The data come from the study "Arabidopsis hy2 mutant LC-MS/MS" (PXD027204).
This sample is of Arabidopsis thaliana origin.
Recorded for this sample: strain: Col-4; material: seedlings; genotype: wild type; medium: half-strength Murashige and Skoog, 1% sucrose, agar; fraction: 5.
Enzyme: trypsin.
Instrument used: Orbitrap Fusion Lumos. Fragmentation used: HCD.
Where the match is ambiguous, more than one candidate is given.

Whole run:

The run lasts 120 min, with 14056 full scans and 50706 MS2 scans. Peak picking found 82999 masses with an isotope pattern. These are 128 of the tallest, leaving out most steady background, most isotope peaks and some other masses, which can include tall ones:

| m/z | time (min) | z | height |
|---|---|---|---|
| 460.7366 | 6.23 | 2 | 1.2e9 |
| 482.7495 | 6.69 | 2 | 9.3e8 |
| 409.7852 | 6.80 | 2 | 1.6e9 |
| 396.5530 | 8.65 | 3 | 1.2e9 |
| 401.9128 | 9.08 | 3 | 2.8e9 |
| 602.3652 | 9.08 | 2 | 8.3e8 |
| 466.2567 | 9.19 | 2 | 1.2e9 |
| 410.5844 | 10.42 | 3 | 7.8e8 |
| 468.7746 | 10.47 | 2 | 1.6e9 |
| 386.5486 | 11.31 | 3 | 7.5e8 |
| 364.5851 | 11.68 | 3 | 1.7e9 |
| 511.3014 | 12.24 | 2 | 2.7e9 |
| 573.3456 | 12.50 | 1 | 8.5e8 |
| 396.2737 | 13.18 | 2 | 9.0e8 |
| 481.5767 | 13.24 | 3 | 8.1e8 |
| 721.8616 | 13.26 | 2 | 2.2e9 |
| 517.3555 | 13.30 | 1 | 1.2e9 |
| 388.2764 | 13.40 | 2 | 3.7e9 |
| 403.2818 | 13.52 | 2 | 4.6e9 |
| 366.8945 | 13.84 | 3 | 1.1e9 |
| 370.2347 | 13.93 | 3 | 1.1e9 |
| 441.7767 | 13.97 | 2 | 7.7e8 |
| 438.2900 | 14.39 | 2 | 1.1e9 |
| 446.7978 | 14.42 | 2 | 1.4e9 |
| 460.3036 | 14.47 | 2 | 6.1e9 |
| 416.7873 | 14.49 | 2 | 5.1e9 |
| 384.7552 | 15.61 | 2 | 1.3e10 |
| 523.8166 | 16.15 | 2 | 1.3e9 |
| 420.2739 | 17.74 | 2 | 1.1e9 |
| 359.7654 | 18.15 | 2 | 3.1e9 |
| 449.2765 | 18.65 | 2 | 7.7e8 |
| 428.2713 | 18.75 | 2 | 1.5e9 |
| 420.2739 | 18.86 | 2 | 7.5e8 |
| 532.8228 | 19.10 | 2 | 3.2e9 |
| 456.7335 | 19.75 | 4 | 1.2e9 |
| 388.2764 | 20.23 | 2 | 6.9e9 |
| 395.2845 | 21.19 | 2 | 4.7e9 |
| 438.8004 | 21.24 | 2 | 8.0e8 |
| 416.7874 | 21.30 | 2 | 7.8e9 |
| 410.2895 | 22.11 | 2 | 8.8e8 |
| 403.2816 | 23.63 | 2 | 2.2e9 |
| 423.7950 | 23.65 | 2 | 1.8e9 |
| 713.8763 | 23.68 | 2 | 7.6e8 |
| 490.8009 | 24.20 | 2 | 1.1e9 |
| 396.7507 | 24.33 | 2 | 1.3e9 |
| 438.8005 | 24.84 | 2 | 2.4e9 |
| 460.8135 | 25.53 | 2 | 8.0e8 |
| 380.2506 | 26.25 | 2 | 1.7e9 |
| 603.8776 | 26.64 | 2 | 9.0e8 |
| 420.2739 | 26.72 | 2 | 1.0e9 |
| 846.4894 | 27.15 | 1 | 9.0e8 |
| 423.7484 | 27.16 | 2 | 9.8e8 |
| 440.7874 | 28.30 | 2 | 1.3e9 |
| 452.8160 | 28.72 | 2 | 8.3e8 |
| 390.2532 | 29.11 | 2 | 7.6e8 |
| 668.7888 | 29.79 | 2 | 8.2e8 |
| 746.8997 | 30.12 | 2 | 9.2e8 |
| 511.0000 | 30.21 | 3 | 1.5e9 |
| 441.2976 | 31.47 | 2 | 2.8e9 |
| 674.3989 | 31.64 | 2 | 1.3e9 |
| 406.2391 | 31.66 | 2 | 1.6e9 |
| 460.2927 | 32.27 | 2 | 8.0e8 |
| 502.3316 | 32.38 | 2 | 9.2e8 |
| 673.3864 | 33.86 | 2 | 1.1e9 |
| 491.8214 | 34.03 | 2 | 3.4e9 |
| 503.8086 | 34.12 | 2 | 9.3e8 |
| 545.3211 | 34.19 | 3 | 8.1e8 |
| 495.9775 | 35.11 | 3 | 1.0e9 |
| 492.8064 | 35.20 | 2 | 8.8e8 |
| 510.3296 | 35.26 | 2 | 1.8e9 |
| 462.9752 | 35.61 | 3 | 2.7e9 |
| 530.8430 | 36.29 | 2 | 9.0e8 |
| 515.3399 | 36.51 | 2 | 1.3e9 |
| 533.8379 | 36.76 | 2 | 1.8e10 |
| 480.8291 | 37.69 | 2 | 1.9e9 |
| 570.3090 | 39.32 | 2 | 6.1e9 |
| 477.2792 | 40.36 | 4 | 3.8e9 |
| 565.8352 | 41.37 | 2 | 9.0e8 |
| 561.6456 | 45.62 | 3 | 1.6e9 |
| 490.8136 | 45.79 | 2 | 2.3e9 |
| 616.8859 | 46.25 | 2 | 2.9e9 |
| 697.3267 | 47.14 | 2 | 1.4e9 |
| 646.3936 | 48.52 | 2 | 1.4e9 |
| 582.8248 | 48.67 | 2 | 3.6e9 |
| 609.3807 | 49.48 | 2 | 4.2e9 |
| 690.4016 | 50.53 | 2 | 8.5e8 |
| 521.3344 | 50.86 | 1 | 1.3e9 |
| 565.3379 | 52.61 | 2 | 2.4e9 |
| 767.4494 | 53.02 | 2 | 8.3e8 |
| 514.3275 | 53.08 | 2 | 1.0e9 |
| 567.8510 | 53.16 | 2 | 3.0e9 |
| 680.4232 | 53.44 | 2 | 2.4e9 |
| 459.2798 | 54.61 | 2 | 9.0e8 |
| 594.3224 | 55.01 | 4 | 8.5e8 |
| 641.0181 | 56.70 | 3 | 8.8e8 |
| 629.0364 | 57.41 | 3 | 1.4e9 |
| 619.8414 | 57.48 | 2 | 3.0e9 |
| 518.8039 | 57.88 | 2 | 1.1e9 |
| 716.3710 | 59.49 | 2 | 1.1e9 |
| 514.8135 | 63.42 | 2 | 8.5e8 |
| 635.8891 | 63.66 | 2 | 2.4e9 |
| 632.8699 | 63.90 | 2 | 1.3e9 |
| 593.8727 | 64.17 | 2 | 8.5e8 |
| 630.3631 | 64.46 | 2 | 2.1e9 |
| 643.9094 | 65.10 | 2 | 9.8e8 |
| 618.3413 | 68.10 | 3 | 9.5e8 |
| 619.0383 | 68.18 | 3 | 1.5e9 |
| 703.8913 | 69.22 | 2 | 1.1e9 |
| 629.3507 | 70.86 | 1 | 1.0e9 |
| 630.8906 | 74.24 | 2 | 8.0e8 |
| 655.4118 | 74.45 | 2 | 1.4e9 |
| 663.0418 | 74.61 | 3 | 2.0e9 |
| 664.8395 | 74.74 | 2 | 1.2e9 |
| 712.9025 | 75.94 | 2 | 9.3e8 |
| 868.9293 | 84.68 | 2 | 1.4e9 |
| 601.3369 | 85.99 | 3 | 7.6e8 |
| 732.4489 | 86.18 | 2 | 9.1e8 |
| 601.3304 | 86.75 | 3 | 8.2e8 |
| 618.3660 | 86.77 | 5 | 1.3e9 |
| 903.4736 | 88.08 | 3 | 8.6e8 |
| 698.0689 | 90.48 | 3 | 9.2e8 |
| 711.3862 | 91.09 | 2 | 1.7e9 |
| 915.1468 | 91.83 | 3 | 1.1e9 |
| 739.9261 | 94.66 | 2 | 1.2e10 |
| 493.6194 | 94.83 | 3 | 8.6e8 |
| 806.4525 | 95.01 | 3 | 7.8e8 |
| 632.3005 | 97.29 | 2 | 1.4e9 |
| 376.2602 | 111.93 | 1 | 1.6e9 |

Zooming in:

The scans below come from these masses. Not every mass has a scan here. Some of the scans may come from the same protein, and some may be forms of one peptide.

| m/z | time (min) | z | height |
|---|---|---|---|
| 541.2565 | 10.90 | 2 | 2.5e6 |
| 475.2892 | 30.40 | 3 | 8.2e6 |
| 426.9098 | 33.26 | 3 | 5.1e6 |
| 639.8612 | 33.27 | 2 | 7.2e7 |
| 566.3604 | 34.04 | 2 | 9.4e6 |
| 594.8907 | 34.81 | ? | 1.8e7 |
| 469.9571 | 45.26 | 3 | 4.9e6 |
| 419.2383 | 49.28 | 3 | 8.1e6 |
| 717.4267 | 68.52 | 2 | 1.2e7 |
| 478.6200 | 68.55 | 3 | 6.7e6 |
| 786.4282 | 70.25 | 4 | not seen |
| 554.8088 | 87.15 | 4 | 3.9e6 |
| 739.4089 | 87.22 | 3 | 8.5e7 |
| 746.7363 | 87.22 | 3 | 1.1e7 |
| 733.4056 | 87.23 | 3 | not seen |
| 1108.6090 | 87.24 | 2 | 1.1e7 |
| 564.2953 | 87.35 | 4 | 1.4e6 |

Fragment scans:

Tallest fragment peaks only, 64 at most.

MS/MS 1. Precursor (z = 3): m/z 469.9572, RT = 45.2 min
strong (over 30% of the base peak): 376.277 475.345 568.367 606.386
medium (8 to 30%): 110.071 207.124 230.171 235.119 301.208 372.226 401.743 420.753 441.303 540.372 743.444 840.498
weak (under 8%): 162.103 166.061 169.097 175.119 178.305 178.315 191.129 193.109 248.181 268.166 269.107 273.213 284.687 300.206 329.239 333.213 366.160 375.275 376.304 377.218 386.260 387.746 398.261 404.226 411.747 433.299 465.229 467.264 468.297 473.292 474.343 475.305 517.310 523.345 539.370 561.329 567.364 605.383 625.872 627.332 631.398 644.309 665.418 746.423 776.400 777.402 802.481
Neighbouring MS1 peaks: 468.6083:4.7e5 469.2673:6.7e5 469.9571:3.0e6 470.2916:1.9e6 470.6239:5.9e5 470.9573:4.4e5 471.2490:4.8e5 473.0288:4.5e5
Labelled peaks: 376.277 -> y1; 475.345 -> y2; 606.386 -> y3; 743.444 -> y4; 372.226 -> y4^2; 840.498 -> y5; 420.753 -> y5^2; 301.208 -> b1; 398.261 -> b2; 568.367 -> b4; 665.418 -> b5; 802.481 -> b6; 401.743 -> b6^2; 467.264 -> b7^2; 273.213 -> a1; 441.303 -> a3; 540.372 -> a4; 169.097 -> internal PA; 207.124 -> internal PH-28; 235.119 -> internal PH; 268.166 -> internal PAV; 269.107 -> internal HM; 366.160 -> internal PHM; 465.229 -> internal VPHM; 110.071 -> Imm-H; 230.171 -> intact tag
Ranked matches:
#1 (tmt)-APAVPHMVK(tmt) (very strong, 99%)
Protein: Cellulose synthase (AT9943_LOCUS21233, A0A7G2FHE6)
Probably co-isolated: (tmt)-VGSSTDLITQR/3 at m/z 469.27, with 175.119 -> y1; 386.260 -> b2; 404.226 -> y3; 473.292 -> b3; 517.310 -> y4; 776.400 -> b6

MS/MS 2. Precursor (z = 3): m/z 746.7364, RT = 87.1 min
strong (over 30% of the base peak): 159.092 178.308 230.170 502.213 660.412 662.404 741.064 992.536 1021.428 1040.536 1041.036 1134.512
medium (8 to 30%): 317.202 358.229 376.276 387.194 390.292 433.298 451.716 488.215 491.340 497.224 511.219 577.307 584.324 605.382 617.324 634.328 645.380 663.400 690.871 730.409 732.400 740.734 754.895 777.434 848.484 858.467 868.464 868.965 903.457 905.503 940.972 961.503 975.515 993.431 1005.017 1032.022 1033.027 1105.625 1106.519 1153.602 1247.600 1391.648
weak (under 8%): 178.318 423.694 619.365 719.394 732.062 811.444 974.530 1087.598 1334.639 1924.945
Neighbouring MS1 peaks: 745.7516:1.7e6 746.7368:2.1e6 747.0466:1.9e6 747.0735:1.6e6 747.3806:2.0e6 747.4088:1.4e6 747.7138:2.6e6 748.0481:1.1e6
Labelled peaks: 376.276 -> y1; 433.298 -> y2; 584.324 -> y3; 1153.602 -> y10; 577.307 -> y10^2; 634.328 -> y11^2; 690.871 -> y12^2; 754.895 -> y13^2; 811.444 -> y14^2; 868.464 -> y15^2; 961.503 -> y16^2; 317.202 -> b1; 617.324 -> b3; 730.409 -> b4; 858.467 -> b5; 740.734 -> p-18^3; 741.064 -> p-17^3; 159.092 -> Imm-W; 230.170 -> intact tag; 868.965 -> y15^2 M+1
Ranked matches:
#1 (tmt)-SWNIQINPSGLGTGEGK(tmt) plus a sodium ion in place of a proton (+21.982 Da), site not determined (strong, 90%)
Protein: MATH domain-containing protein (At3g20370, A0A384KW99)

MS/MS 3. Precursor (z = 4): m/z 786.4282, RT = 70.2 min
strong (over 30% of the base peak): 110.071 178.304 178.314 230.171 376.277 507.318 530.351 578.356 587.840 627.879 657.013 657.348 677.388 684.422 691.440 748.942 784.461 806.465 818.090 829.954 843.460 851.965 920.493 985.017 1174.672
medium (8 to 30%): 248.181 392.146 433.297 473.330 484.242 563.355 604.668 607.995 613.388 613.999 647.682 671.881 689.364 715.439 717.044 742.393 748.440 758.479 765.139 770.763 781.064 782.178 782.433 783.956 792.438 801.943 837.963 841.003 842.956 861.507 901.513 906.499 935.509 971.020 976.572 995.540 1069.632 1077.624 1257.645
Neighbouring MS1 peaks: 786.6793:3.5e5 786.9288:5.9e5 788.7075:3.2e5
Labelled peaks: 376.277 -> y1; 507.318 -> y2; 578.356 -> y3; 691.440 -> y4; 806.465 -> y5; 976.572 -> y7; 1077.624 -> y8; 1174.672 -> y9; 587.840 -> y9^2; 671.881 -> b11^2; 851.965 -> b15^2; 920.493 -> b16^2; 613.999 -> b16^3; 985.017 -> b17^2; 657.013 -> b17^3; 689.364 -> b18^3; 818.090 -> b22^3; 792.438 -> b14-18^2; 842.956 -> b15-18^2; 782.178 -> p-17^4; 484.242 -> internal PTGLD; 110.071 -> Imm-H; 230.171 -> intact tag; 657.348 -> b17^3 M+1; 782.433 -> p-17^4 M+1; 843.460 -> b15-18^2 M+1
Ranked matches:
#1 (tmt)-LSTVGATRPTETGTTHEPTGLDLAMK(tmt) (strong, 90%)
Protein: Protein ECERIFERUM 26 (CER26, Q9SVM9)

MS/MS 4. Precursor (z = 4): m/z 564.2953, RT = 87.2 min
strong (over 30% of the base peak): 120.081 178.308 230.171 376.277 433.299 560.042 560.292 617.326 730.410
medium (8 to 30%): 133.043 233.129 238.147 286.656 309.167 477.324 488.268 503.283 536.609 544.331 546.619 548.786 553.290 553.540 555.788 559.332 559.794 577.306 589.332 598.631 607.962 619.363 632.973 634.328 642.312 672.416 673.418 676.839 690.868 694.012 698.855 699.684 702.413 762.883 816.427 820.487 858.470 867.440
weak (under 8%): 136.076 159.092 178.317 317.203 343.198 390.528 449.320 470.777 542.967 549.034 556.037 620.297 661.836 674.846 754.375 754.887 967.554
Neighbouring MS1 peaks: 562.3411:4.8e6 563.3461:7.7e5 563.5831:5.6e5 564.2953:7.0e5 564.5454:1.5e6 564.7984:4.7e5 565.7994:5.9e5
Relative to scan 2, this peptide measures about 15.96 Da heavier. Recurring here: that scan's b1, b3, b4, b5, y1 and y2. Moved by the same mass, divided by the ion's charge: scan 2's y11^2 to 642.312, y12^2 to 698.855, y13^2 to 762.883.
Labelled peaks: 376.277 -> y1; 433.299 -> y2; 642.312 -> y11^2; 698.855 -> y12^2; 762.883 -> y13^2; 317.203 -> b1; 503.283 -> b2; 617.326 -> b3; 730.410 -> b4; 858.470 -> b5; 754.375 -> y13-17^2; 867.440 -> y15-18^2; 589.332 -> a3; 702.413 -> a4; 559.794 -> p-18^4; 560.042 -> p-17^4; 159.092 -> Imm-W; 230.171 -> intact tag; 560.292 -> p-17^4 M+1
Ranked matches:
#1 (tmt)-SWNIQINPSGLGTGEGK(tmt), carrying a calcium ion in place of two protons (+37.947 Da) at an undetermined site (strong, 90%)
Protein: MATH domain-containing protein (At3g20370, A0A384KW99)

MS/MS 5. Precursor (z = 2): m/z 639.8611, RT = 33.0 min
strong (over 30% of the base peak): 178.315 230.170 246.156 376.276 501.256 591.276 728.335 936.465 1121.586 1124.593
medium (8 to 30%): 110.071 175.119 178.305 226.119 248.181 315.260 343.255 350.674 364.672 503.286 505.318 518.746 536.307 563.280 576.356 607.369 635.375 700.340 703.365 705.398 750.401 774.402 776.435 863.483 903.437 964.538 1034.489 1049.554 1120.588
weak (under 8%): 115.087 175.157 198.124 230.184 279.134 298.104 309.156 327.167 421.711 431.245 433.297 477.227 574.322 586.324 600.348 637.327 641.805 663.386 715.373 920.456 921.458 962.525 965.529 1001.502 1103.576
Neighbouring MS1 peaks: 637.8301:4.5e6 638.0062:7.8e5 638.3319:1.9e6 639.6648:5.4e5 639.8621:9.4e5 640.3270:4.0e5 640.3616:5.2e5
Labelled peaks: 376.276 -> y1; 505.318 -> y2; 576.356 -> y3; 705.398 -> y4; 776.435 -> y5; 936.465 -> y6; 343.255 -> b1; 503.286 -> b2; 574.322 -> b3; 703.365 -> b4; 774.402 -> b5; 903.437 -> b6; 315.260 -> a1; 230.170 -> intact tag
Ranked matches:
#1 (tmt)-IC(cam)AEAEK(tmt) (very strong, 99%)
Protein: Pyruvate kinase (At3g52990, Q94KE3)

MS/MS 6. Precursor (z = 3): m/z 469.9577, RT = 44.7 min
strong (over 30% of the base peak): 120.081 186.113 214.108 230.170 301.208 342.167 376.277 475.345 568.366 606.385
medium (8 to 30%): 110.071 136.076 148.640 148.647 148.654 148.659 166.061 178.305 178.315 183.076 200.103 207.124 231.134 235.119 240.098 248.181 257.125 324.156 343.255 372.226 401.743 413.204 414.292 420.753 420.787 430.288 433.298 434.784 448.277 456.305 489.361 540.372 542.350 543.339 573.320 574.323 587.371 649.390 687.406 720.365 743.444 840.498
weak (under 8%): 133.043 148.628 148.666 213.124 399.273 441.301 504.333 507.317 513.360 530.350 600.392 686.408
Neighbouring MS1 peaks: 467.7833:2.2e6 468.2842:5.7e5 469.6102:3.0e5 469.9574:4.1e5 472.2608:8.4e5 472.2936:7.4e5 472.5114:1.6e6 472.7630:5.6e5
The same precursor as scan 1. Shared peaks include that scan's b6^2, y1, y2, y3, y4, y4^2, y5 and y5^2.
Labelled peaks: 376.277 -> y1; 475.345 -> y2; 606.385 -> y3; 743.444 -> y4; 372.226 -> y4^2; 840.498 -> y5; 420.753 -> y5^2; 301.208 -> b1; 568.366 -> b4; 401.743 -> b6^2; 441.301 -> a3; 540.372 -> a4; 110.071 -> Imm-H; 230.170 -> intact tag
Ranked matches:
#1 (tmt)-APAVPHMVK(tmt) (very strong, 99%)
Protein: Cellulose synthase (AT9943_LOCUS21233, A0A7G2FHE6)

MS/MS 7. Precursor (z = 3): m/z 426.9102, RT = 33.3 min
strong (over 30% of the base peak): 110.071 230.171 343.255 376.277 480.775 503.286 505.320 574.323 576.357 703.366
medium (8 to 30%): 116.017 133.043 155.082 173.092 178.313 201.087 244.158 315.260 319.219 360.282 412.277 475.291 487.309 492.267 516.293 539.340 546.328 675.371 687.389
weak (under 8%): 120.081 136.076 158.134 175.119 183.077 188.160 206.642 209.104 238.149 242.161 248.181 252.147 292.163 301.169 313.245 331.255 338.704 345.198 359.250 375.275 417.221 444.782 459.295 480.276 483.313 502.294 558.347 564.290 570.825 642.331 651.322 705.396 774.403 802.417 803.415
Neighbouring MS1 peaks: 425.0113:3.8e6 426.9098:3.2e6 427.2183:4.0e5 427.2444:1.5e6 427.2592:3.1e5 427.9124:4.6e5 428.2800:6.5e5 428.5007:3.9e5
The same neutral mass as scan 5, in a different charge state and at about the same time. Shared peaks include scan 5's b2, b3, b4, b5, y1, y2, y3 and y4.
Labelled peaks: 376.277 -> y1; 505.320 -> y2; 576.357 -> y3; 705.396 -> y4; 343.255 -> b1; 503.286 -> b2; 574.323 -> b3; 703.366 -> b4; 774.403 -> b5; 359.250 -> y1-17; 487.309 -> y2-18; 244.158 -> y2-18^2; 558.347 -> y3-18; 687.389 -> y4-18; 315.260 -> a1; 475.291 -> a2; 546.328 -> a3; 675.371 -> a4; 173.092 -> internal AE-28; 183.077 -> internal AE-18; 201.087 -> internal AE; 133.043 -> Imm-C(cam); 230.171 -> intact tag
Ranked matches:
#1 (tmt)-IC(cam)AEAEK(tmt) (very strong, 99%)
Protein: Pyruvate kinase (At3g52990, Q94KE3)

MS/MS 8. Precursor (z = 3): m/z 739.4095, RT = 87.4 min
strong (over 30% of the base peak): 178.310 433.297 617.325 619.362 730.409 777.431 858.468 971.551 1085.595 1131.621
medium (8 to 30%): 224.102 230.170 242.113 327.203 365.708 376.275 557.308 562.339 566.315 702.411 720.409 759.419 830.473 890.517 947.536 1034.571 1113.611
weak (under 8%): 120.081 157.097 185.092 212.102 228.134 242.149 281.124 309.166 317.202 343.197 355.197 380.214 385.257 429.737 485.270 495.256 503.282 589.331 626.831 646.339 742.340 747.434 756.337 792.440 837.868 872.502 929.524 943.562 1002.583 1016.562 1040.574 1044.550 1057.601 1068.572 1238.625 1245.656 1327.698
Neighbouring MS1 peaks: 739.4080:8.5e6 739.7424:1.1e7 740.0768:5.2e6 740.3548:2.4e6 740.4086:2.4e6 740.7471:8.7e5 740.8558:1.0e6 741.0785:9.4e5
Compared with scan 2, this peptide measures about 21.98 Da lighter. The peaks in common include scan 2's b1, b3, b4, b5, y1 and y2. Moved by the same mass, divided by the ion's charge: that scan's y3 to 562.339, y10 to 1131.621, y10^2 to 566.315.
Labelled peaks: 376.275 -> y1; 433.297 -> y2; 562.339 -> y3; 619.362 -> y4; 720.409 -> y5; 777.431 -> y6; 890.517 -> y7; 947.536 -> y8; 1034.571 -> y9; 1131.621 -> y10; 566.315 -> y10^2; 1245.656 -> y11; 317.202 -> b1; 503.282 -> b2; 617.325 -> b3; 730.409 -> b4; 858.468 -> b5; 971.551 -> b6; 1085.595 -> b7; 759.419 -> y6-18; 380.214 -> y6-18^2; 872.502 -> y7-18; 929.524 -> y8-18; 1016.562 -> y9-18; 1113.611 -> y10-18; 557.308 -> y10-18^2; 485.270 -> b2-18; 1068.572 -> b7-17; 589.331 -> a3; 702.411 -> a4; 830.473 -> a5; 943.562 -> a6; 1057.601 -> a7; 157.097 -> internal PS-28; 185.092 -> internal PS; 212.102 -> internal NP; 224.102 -> internal PSG-18; 228.134 -> internal NI; 242.113 -> internal PSG; 242.149 -> internal IQ; 355.197 -> internal PSGL; 230.170 -> intact tag
Ranked matches:
#1 (tmt)-SWNIQINPSGLGTGEGK(tmt) (very strong, 99%)
Protein: MATH domain-containing protein (At3g20370, A0A384KW99)

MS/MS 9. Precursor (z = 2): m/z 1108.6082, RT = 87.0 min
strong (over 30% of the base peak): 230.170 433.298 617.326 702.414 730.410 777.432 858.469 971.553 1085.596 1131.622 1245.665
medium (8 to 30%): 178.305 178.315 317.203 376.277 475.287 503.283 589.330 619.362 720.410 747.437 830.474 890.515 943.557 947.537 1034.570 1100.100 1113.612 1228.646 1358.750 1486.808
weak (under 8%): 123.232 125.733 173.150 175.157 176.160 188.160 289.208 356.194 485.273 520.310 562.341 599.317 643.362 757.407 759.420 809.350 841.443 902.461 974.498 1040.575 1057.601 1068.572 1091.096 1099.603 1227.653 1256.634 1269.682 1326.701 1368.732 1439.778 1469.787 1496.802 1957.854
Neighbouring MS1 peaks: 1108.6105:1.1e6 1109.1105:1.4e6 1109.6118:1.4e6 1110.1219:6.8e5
Same neutral mass as scan 8, in a different charge state and at about the same time. The peaks in common include scan 8's y4, y5, y6, y7, y8, y9, y10 and y11.
Labelled peaks: 376.277 -> y1; 433.298 -> y2; 562.341 -> y3; 619.362 -> y4; 720.410 -> y5; 777.432 -> y6; 890.515 -> y7; 947.537 -> y8; 1034.570 -> y9; 1131.622 -> y10; 1245.665 -> y11; 1358.750 -> y12; 1486.808 -> y13; 317.203 -> b1; 503.283 -> b2; 617.326 -> b3; 730.410 -> b4; 858.469 -> b5; 971.553 -> b6; 1085.596 -> b7; 1269.682 -> b9; 1326.701 -> b10; 1439.778 -> b11; 1496.802 -> b12; 759.420 -> y6-18; 1113.612 -> y10-18; 1227.653 -> y11-18; 1228.646 -> y11-17; 1469.787 -> y13-17; 485.273 -> b2-18; 599.317 -> b3-18; 841.443 -> b5-17; 1068.572 -> b7-17; 289.208 -> a1; 475.287 -> a2; 589.330 -> a3; 702.414 -> a4; 830.474 -> a5; 943.557 -> a6; 1057.601 -> a7; 1099.603 -> p-18^2; 1100.100 -> p-17^2; 356.194 -> internal NIQ; 230.170 -> intact tag
Ranked matches:
#1 (tmt)-SWNIQINPSGLGTGEGK(tmt) (very strong, 99%)
Protein: MATH domain-containing protein (At3g20370, A0A384KW99)

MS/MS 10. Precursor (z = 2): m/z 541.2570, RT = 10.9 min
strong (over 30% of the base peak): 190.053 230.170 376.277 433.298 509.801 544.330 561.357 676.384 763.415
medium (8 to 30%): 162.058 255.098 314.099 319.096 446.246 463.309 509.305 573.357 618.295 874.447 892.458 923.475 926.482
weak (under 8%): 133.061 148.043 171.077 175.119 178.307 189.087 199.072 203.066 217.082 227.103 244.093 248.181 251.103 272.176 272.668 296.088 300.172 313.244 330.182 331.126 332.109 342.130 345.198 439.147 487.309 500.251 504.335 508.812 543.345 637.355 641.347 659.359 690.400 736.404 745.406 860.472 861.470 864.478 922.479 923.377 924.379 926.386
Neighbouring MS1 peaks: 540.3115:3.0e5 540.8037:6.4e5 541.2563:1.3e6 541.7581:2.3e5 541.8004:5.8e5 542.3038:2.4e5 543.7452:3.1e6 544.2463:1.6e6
Labelled peaks: 376.277 -> y1; 433.298 -> y2; 561.357 -> y3; 676.384 -> y4; 763.415 -> y5; 892.458 -> y6; 190.053 -> b1; 319.096 -> b2; 543.345 -> y3-18; 544.330 -> y3-17; 659.359 -> y4-17; 330.182 -> y4-17^2; 745.406 -> y5-18; 874.447 -> y6-18; 255.098 -> b2-64; 342.130 -> b3-64; 162.058 -> a1; 189.087 -> internal ES-28; 199.072 -> internal ES-18; 203.066 -> internal SD; 217.082 -> internal ES; 244.093 -> internal DQ; 314.099 -> internal ESD-18; 331.126 -> internal SDQ; 332.109 -> internal ESD; 230.170 -> intact tag
Ranked matches:
#1 (ac)-M(ox)ESDQGK(tmt) (strong, 95%)
Protein: Putative RNA-binding protein (RBGD2, O22791)

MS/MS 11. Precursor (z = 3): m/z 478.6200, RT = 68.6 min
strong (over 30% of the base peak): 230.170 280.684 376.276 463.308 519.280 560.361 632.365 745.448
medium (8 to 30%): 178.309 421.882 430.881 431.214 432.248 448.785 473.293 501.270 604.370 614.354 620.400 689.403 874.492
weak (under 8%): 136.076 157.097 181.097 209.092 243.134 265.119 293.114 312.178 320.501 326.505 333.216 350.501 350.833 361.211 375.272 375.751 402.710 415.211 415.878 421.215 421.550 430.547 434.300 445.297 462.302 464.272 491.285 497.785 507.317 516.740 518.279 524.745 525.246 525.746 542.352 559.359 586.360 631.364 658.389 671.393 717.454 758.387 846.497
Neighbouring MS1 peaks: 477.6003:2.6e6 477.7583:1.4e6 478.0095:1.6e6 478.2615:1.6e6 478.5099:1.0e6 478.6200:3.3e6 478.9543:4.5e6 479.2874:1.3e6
Labelled peaks: 376.276 -> y1; 463.308 -> y2; 560.361 -> y3; 280.684 -> y3^2; 689.403 -> y4; 361.211 -> b1; 432.248 -> b2; 519.280 -> b3; 632.365 -> b4; 745.448 -> b5; 874.492 -> b6; 445.297 -> y2-18; 542.352 -> y3-18; 671.393 -> y4-18; 501.270 -> b3-18; 614.354 -> b4-18; 333.216 -> a1; 491.285 -> a3; 604.370 -> a4; 717.454 -> a5; 846.497 -> a6; 243.134 -> internal LE; 230.170 -> intact tag
Ranked matches:
#1 (tmt)-MASILEPSK(tmt) (very strong, 99%)
Protein: Pyruvate kinase (At3g52990, Q94KE3)

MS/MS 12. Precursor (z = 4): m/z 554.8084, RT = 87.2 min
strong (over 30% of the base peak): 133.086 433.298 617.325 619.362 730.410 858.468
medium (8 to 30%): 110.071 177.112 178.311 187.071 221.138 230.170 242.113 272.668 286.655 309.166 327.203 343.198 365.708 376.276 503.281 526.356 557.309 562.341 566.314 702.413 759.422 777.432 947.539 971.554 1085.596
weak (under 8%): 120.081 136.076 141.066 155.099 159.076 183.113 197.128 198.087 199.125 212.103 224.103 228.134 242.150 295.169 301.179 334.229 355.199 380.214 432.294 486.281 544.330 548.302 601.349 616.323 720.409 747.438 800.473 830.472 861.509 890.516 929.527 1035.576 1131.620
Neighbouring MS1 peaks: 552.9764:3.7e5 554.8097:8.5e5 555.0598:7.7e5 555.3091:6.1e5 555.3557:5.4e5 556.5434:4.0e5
The same neutral mass as scan 8, in a different charge state and at about the same time. The peaks in common include that scan's y3, y4, y5, y6, y7, y8, y10 and y10^2.
Labelled peaks: 376.276 -> y1; 433.298 -> y2; 562.341 -> y3; 619.362 -> y4; 720.409 -> y5; 777.432 -> y6; 890.516 -> y7; 947.539 -> y8; 1131.620 -> y10; 566.314 -> y10^2; 503.281 -> b2; 617.325 -> b3; 730.410 -> b4; 858.468 -> b5; 971.554 -> b6; 1085.596 -> b7; 544.330 -> y3-18; 272.668 -> y3-18^2; 601.349 -> y4-18; 301.179 -> y4-18^2; 759.422 -> y6-18; 380.214 -> y6-18^2; 929.527 -> y8-18; 557.309 -> y10-18^2; 702.413 -> a4; 830.472 -> a5; 141.066 -> internal GT-18; 159.076 -> internal GT; 187.071 -> internal GE; 212.103 -> internal NP; 224.103 -> internal PSG-18; 228.134 -> internal NI; 242.113 -> internal PSG; 242.150 -> internal IQ; 355.199 -> internal PSGL; 230.170 -> intact tag
Ranked matches:
#1 (tmt)-SWNIQINPSGLGTGEGK(tmt) (very strong, 99%)
Protein: MATH domain-containing protein (At3g20370, A0A384KW99)

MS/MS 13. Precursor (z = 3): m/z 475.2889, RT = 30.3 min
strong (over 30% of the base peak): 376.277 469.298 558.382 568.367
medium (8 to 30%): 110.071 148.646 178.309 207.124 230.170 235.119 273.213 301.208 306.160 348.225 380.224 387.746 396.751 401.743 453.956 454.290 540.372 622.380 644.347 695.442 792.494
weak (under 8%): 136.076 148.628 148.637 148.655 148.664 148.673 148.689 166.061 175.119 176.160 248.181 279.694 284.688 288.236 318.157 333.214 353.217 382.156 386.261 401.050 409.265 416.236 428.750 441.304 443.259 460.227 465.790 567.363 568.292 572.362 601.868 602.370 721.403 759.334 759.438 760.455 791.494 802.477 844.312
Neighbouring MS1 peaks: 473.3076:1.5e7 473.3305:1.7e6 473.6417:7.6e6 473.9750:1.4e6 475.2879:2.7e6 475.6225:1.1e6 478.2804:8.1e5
Against scan 6, this peptide measures about 15.99 Da heavier. The peaks in common include scan 6's b1, b4, b6^2 and y1. Shifted by that mass, divided by the ion's charge: that scan's y3 to 622.380, y4 to 759.438, y4^2 to 380.224, y5^2 to 428.750.
Labelled peaks: 376.277 -> y1; 622.380 -> y3; 759.438 -> y4; 380.224 -> y4^2; 428.750 -> y5^2; 301.208 -> b1; 469.298 -> b3; 568.367 -> b4; 802.477 -> b6; 401.743 -> b6^2; 558.382 -> y3-64; 695.442 -> y4-64; 348.225 -> y4-64^2; 792.494 -> y5-64; 396.751 -> y5-64^2; 273.213 -> a1; 441.304 -> a3; 540.372 -> a4; 453.956 -> p-64^3; 207.124 -> internal PH-28; 235.119 -> internal PH; 382.156 -> internal PHM(ox); 110.071 -> Imm-H; 230.170 -> intact tag; 454.290 -> p-64^3 M+1
Ranked matches:
#1 (tmt)-APAVPHM(ox)VK(tmt) (very strong, 99%)
Protein: Cellulose synthase (AT9943_LOCUS21233, A0A7G2FHE6)

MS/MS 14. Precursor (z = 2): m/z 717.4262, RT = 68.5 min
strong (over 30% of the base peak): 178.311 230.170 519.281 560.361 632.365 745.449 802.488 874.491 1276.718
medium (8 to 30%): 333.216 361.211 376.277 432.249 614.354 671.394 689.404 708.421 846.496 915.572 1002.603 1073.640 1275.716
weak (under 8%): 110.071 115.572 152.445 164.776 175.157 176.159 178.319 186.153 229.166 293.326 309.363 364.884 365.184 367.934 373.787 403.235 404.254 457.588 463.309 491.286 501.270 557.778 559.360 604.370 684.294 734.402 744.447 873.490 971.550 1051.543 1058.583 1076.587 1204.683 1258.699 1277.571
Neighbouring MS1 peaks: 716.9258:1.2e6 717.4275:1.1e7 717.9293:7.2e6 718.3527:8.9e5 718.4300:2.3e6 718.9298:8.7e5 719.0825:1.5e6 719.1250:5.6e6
Same neutral mass as scan 11, at another charge and at about the same time. The peaks in common include that scan's b3, b4, b5, b6, y1, y2, y3 and y4.
Labelled peaks: 376.277 -> y1; 463.309 -> y2; 560.361 -> y3; 689.404 -> y4; 802.488 -> y5; 915.572 -> y6; 1002.603 -> y7; 1073.640 -> y8; 361.211 -> b1; 432.249 -> b2; 519.281 -> b3; 632.365 -> b4; 745.449 -> b5; 874.491 -> b6; 971.550 -> b7; 1058.583 -> b8; 671.394 -> y4-18; 501.270 -> b3-18; 614.354 -> b4-18; 333.216 -> a1; 404.254 -> a2; 491.286 -> a3; 604.370 -> a4; 846.496 -> a6; 708.421 -> p-18^2; 230.170 -> intact tag
Ranked matches:
#1 (tmt)-MASILEPSK(tmt) (very strong, 99%)
Protein: Pyruvate kinase (At3g52990, Q94KE3)

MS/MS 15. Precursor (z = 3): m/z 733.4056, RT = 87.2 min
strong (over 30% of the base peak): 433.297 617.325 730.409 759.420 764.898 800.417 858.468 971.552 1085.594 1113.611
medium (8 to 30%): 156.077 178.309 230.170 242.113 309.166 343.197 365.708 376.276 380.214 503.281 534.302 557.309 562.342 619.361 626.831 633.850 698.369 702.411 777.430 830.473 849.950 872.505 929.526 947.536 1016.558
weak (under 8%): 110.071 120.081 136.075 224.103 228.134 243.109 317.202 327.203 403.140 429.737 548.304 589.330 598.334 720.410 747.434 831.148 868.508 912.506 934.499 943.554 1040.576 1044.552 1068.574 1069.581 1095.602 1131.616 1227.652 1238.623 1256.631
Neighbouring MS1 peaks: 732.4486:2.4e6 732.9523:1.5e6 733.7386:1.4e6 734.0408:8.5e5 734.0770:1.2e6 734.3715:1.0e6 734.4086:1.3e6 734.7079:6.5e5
Labelled peaks: -
Ranked matches: none found

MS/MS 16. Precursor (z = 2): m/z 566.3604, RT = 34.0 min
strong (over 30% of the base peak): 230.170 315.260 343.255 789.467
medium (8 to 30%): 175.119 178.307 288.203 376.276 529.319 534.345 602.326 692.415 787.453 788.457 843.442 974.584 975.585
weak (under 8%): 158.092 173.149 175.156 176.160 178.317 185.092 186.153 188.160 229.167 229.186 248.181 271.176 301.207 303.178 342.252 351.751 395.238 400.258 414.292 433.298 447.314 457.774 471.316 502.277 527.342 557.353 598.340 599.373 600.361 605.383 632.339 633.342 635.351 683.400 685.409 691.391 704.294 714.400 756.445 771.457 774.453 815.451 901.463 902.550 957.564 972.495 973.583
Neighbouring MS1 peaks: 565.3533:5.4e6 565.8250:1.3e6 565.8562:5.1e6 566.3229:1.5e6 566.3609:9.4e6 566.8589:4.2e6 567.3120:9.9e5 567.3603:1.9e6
Labelled peaks: 376.276 -> y1; 447.314 -> y2; 534.345 -> y3; 605.383 -> y4; 692.415 -> y5; 789.467 -> y6; 395.238 -> y6^2; 343.255 -> b1; 527.342 -> b3; 685.409 -> b5; 756.445 -> b6; 771.457 -> y6-18; 315.260 -> a1; 557.353 -> p-18^2; 185.092 -> internal PS; 230.170 -> intact tag
Ranked matches:
#1 (tmt)-LPSASAK(tmt) (strong, 90%)
Protein: Histone H1.1 (At1g06760, P26568)

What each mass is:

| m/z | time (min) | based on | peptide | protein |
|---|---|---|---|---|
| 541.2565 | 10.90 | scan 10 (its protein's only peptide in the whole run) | (ac)-M(ox)ESDQGK(tmt) | RBGD2 (rests on one peptide) |
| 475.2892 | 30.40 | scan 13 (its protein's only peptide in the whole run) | (tmt)-APAVPHM(ox)VK(tmt) | Cellulose synthase (A0A7G2FHE6) (rests on one peptide) |
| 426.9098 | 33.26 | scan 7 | (tmt)-IC(cam)AEAEK(tmt) | Pyruvate kinase (Q94KE3) |
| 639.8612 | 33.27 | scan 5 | (tmt)-IC(cam)AEAEK(tmt) | Pyruvate kinase (Q94KE3) |
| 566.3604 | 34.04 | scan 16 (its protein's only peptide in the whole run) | (tmt)-LPSASAK(tmt) | At1g06760 (rests on one peptide) |
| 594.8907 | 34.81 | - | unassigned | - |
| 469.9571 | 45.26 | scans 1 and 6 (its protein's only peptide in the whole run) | (tmt)-APAVPHMVK(tmt) | Cellulose synthase (A0A7G2FHE6) (rests on one peptide) |
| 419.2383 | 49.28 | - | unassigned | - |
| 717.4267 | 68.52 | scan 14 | (tmt)-MASILEPSK(tmt) | Pyruvate kinase (Q94KE3) |
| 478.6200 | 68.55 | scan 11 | (tmt)-MASILEPSK(tmt) | Pyruvate kinase (Q94KE3) |
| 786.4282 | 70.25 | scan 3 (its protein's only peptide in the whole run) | (tmt)-LSTVGATRPTETGTTHEPTGLDLAMK(tmt) | CER26 (rests on one peptide) |
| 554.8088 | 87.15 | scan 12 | (tmt)-SWNIQINPSGLGTGEGK(tmt) | MATH domain-containing protein (A0A384KW99) |
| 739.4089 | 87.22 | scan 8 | (tmt)-SWNIQINPSGLGTGEGK(tmt) | MATH domain-containing protein (A0A384KW99) |
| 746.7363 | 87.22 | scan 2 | (tmt)-SWNIQINPSGLGTGEGK(tmt) + a sodium ion in place of a proton (+21.982 Da) (site open) | MATH domain-containing protein (A0A384KW99) |
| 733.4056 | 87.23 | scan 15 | unassigned | - |
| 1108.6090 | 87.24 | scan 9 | (tmt)-SWNIQINPSGLGTGEGK(tmt) | MATH domain-containing protein (A0A384KW99) |
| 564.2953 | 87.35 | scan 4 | (tmt)-SWNIQINPSGLGTGEGK(tmt) with a calcium ion in place of two protons (+37.947 Da) (unlocalised) | MATH domain-containing protein (A0A384KW99) |

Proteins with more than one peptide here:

- Scans 5, 7, 11 and 14: 2 peptides of Pyruvate kinase (At3g52990, Q94KE3). These scans cover residues 14-22 and 366-372 of its 527 residues.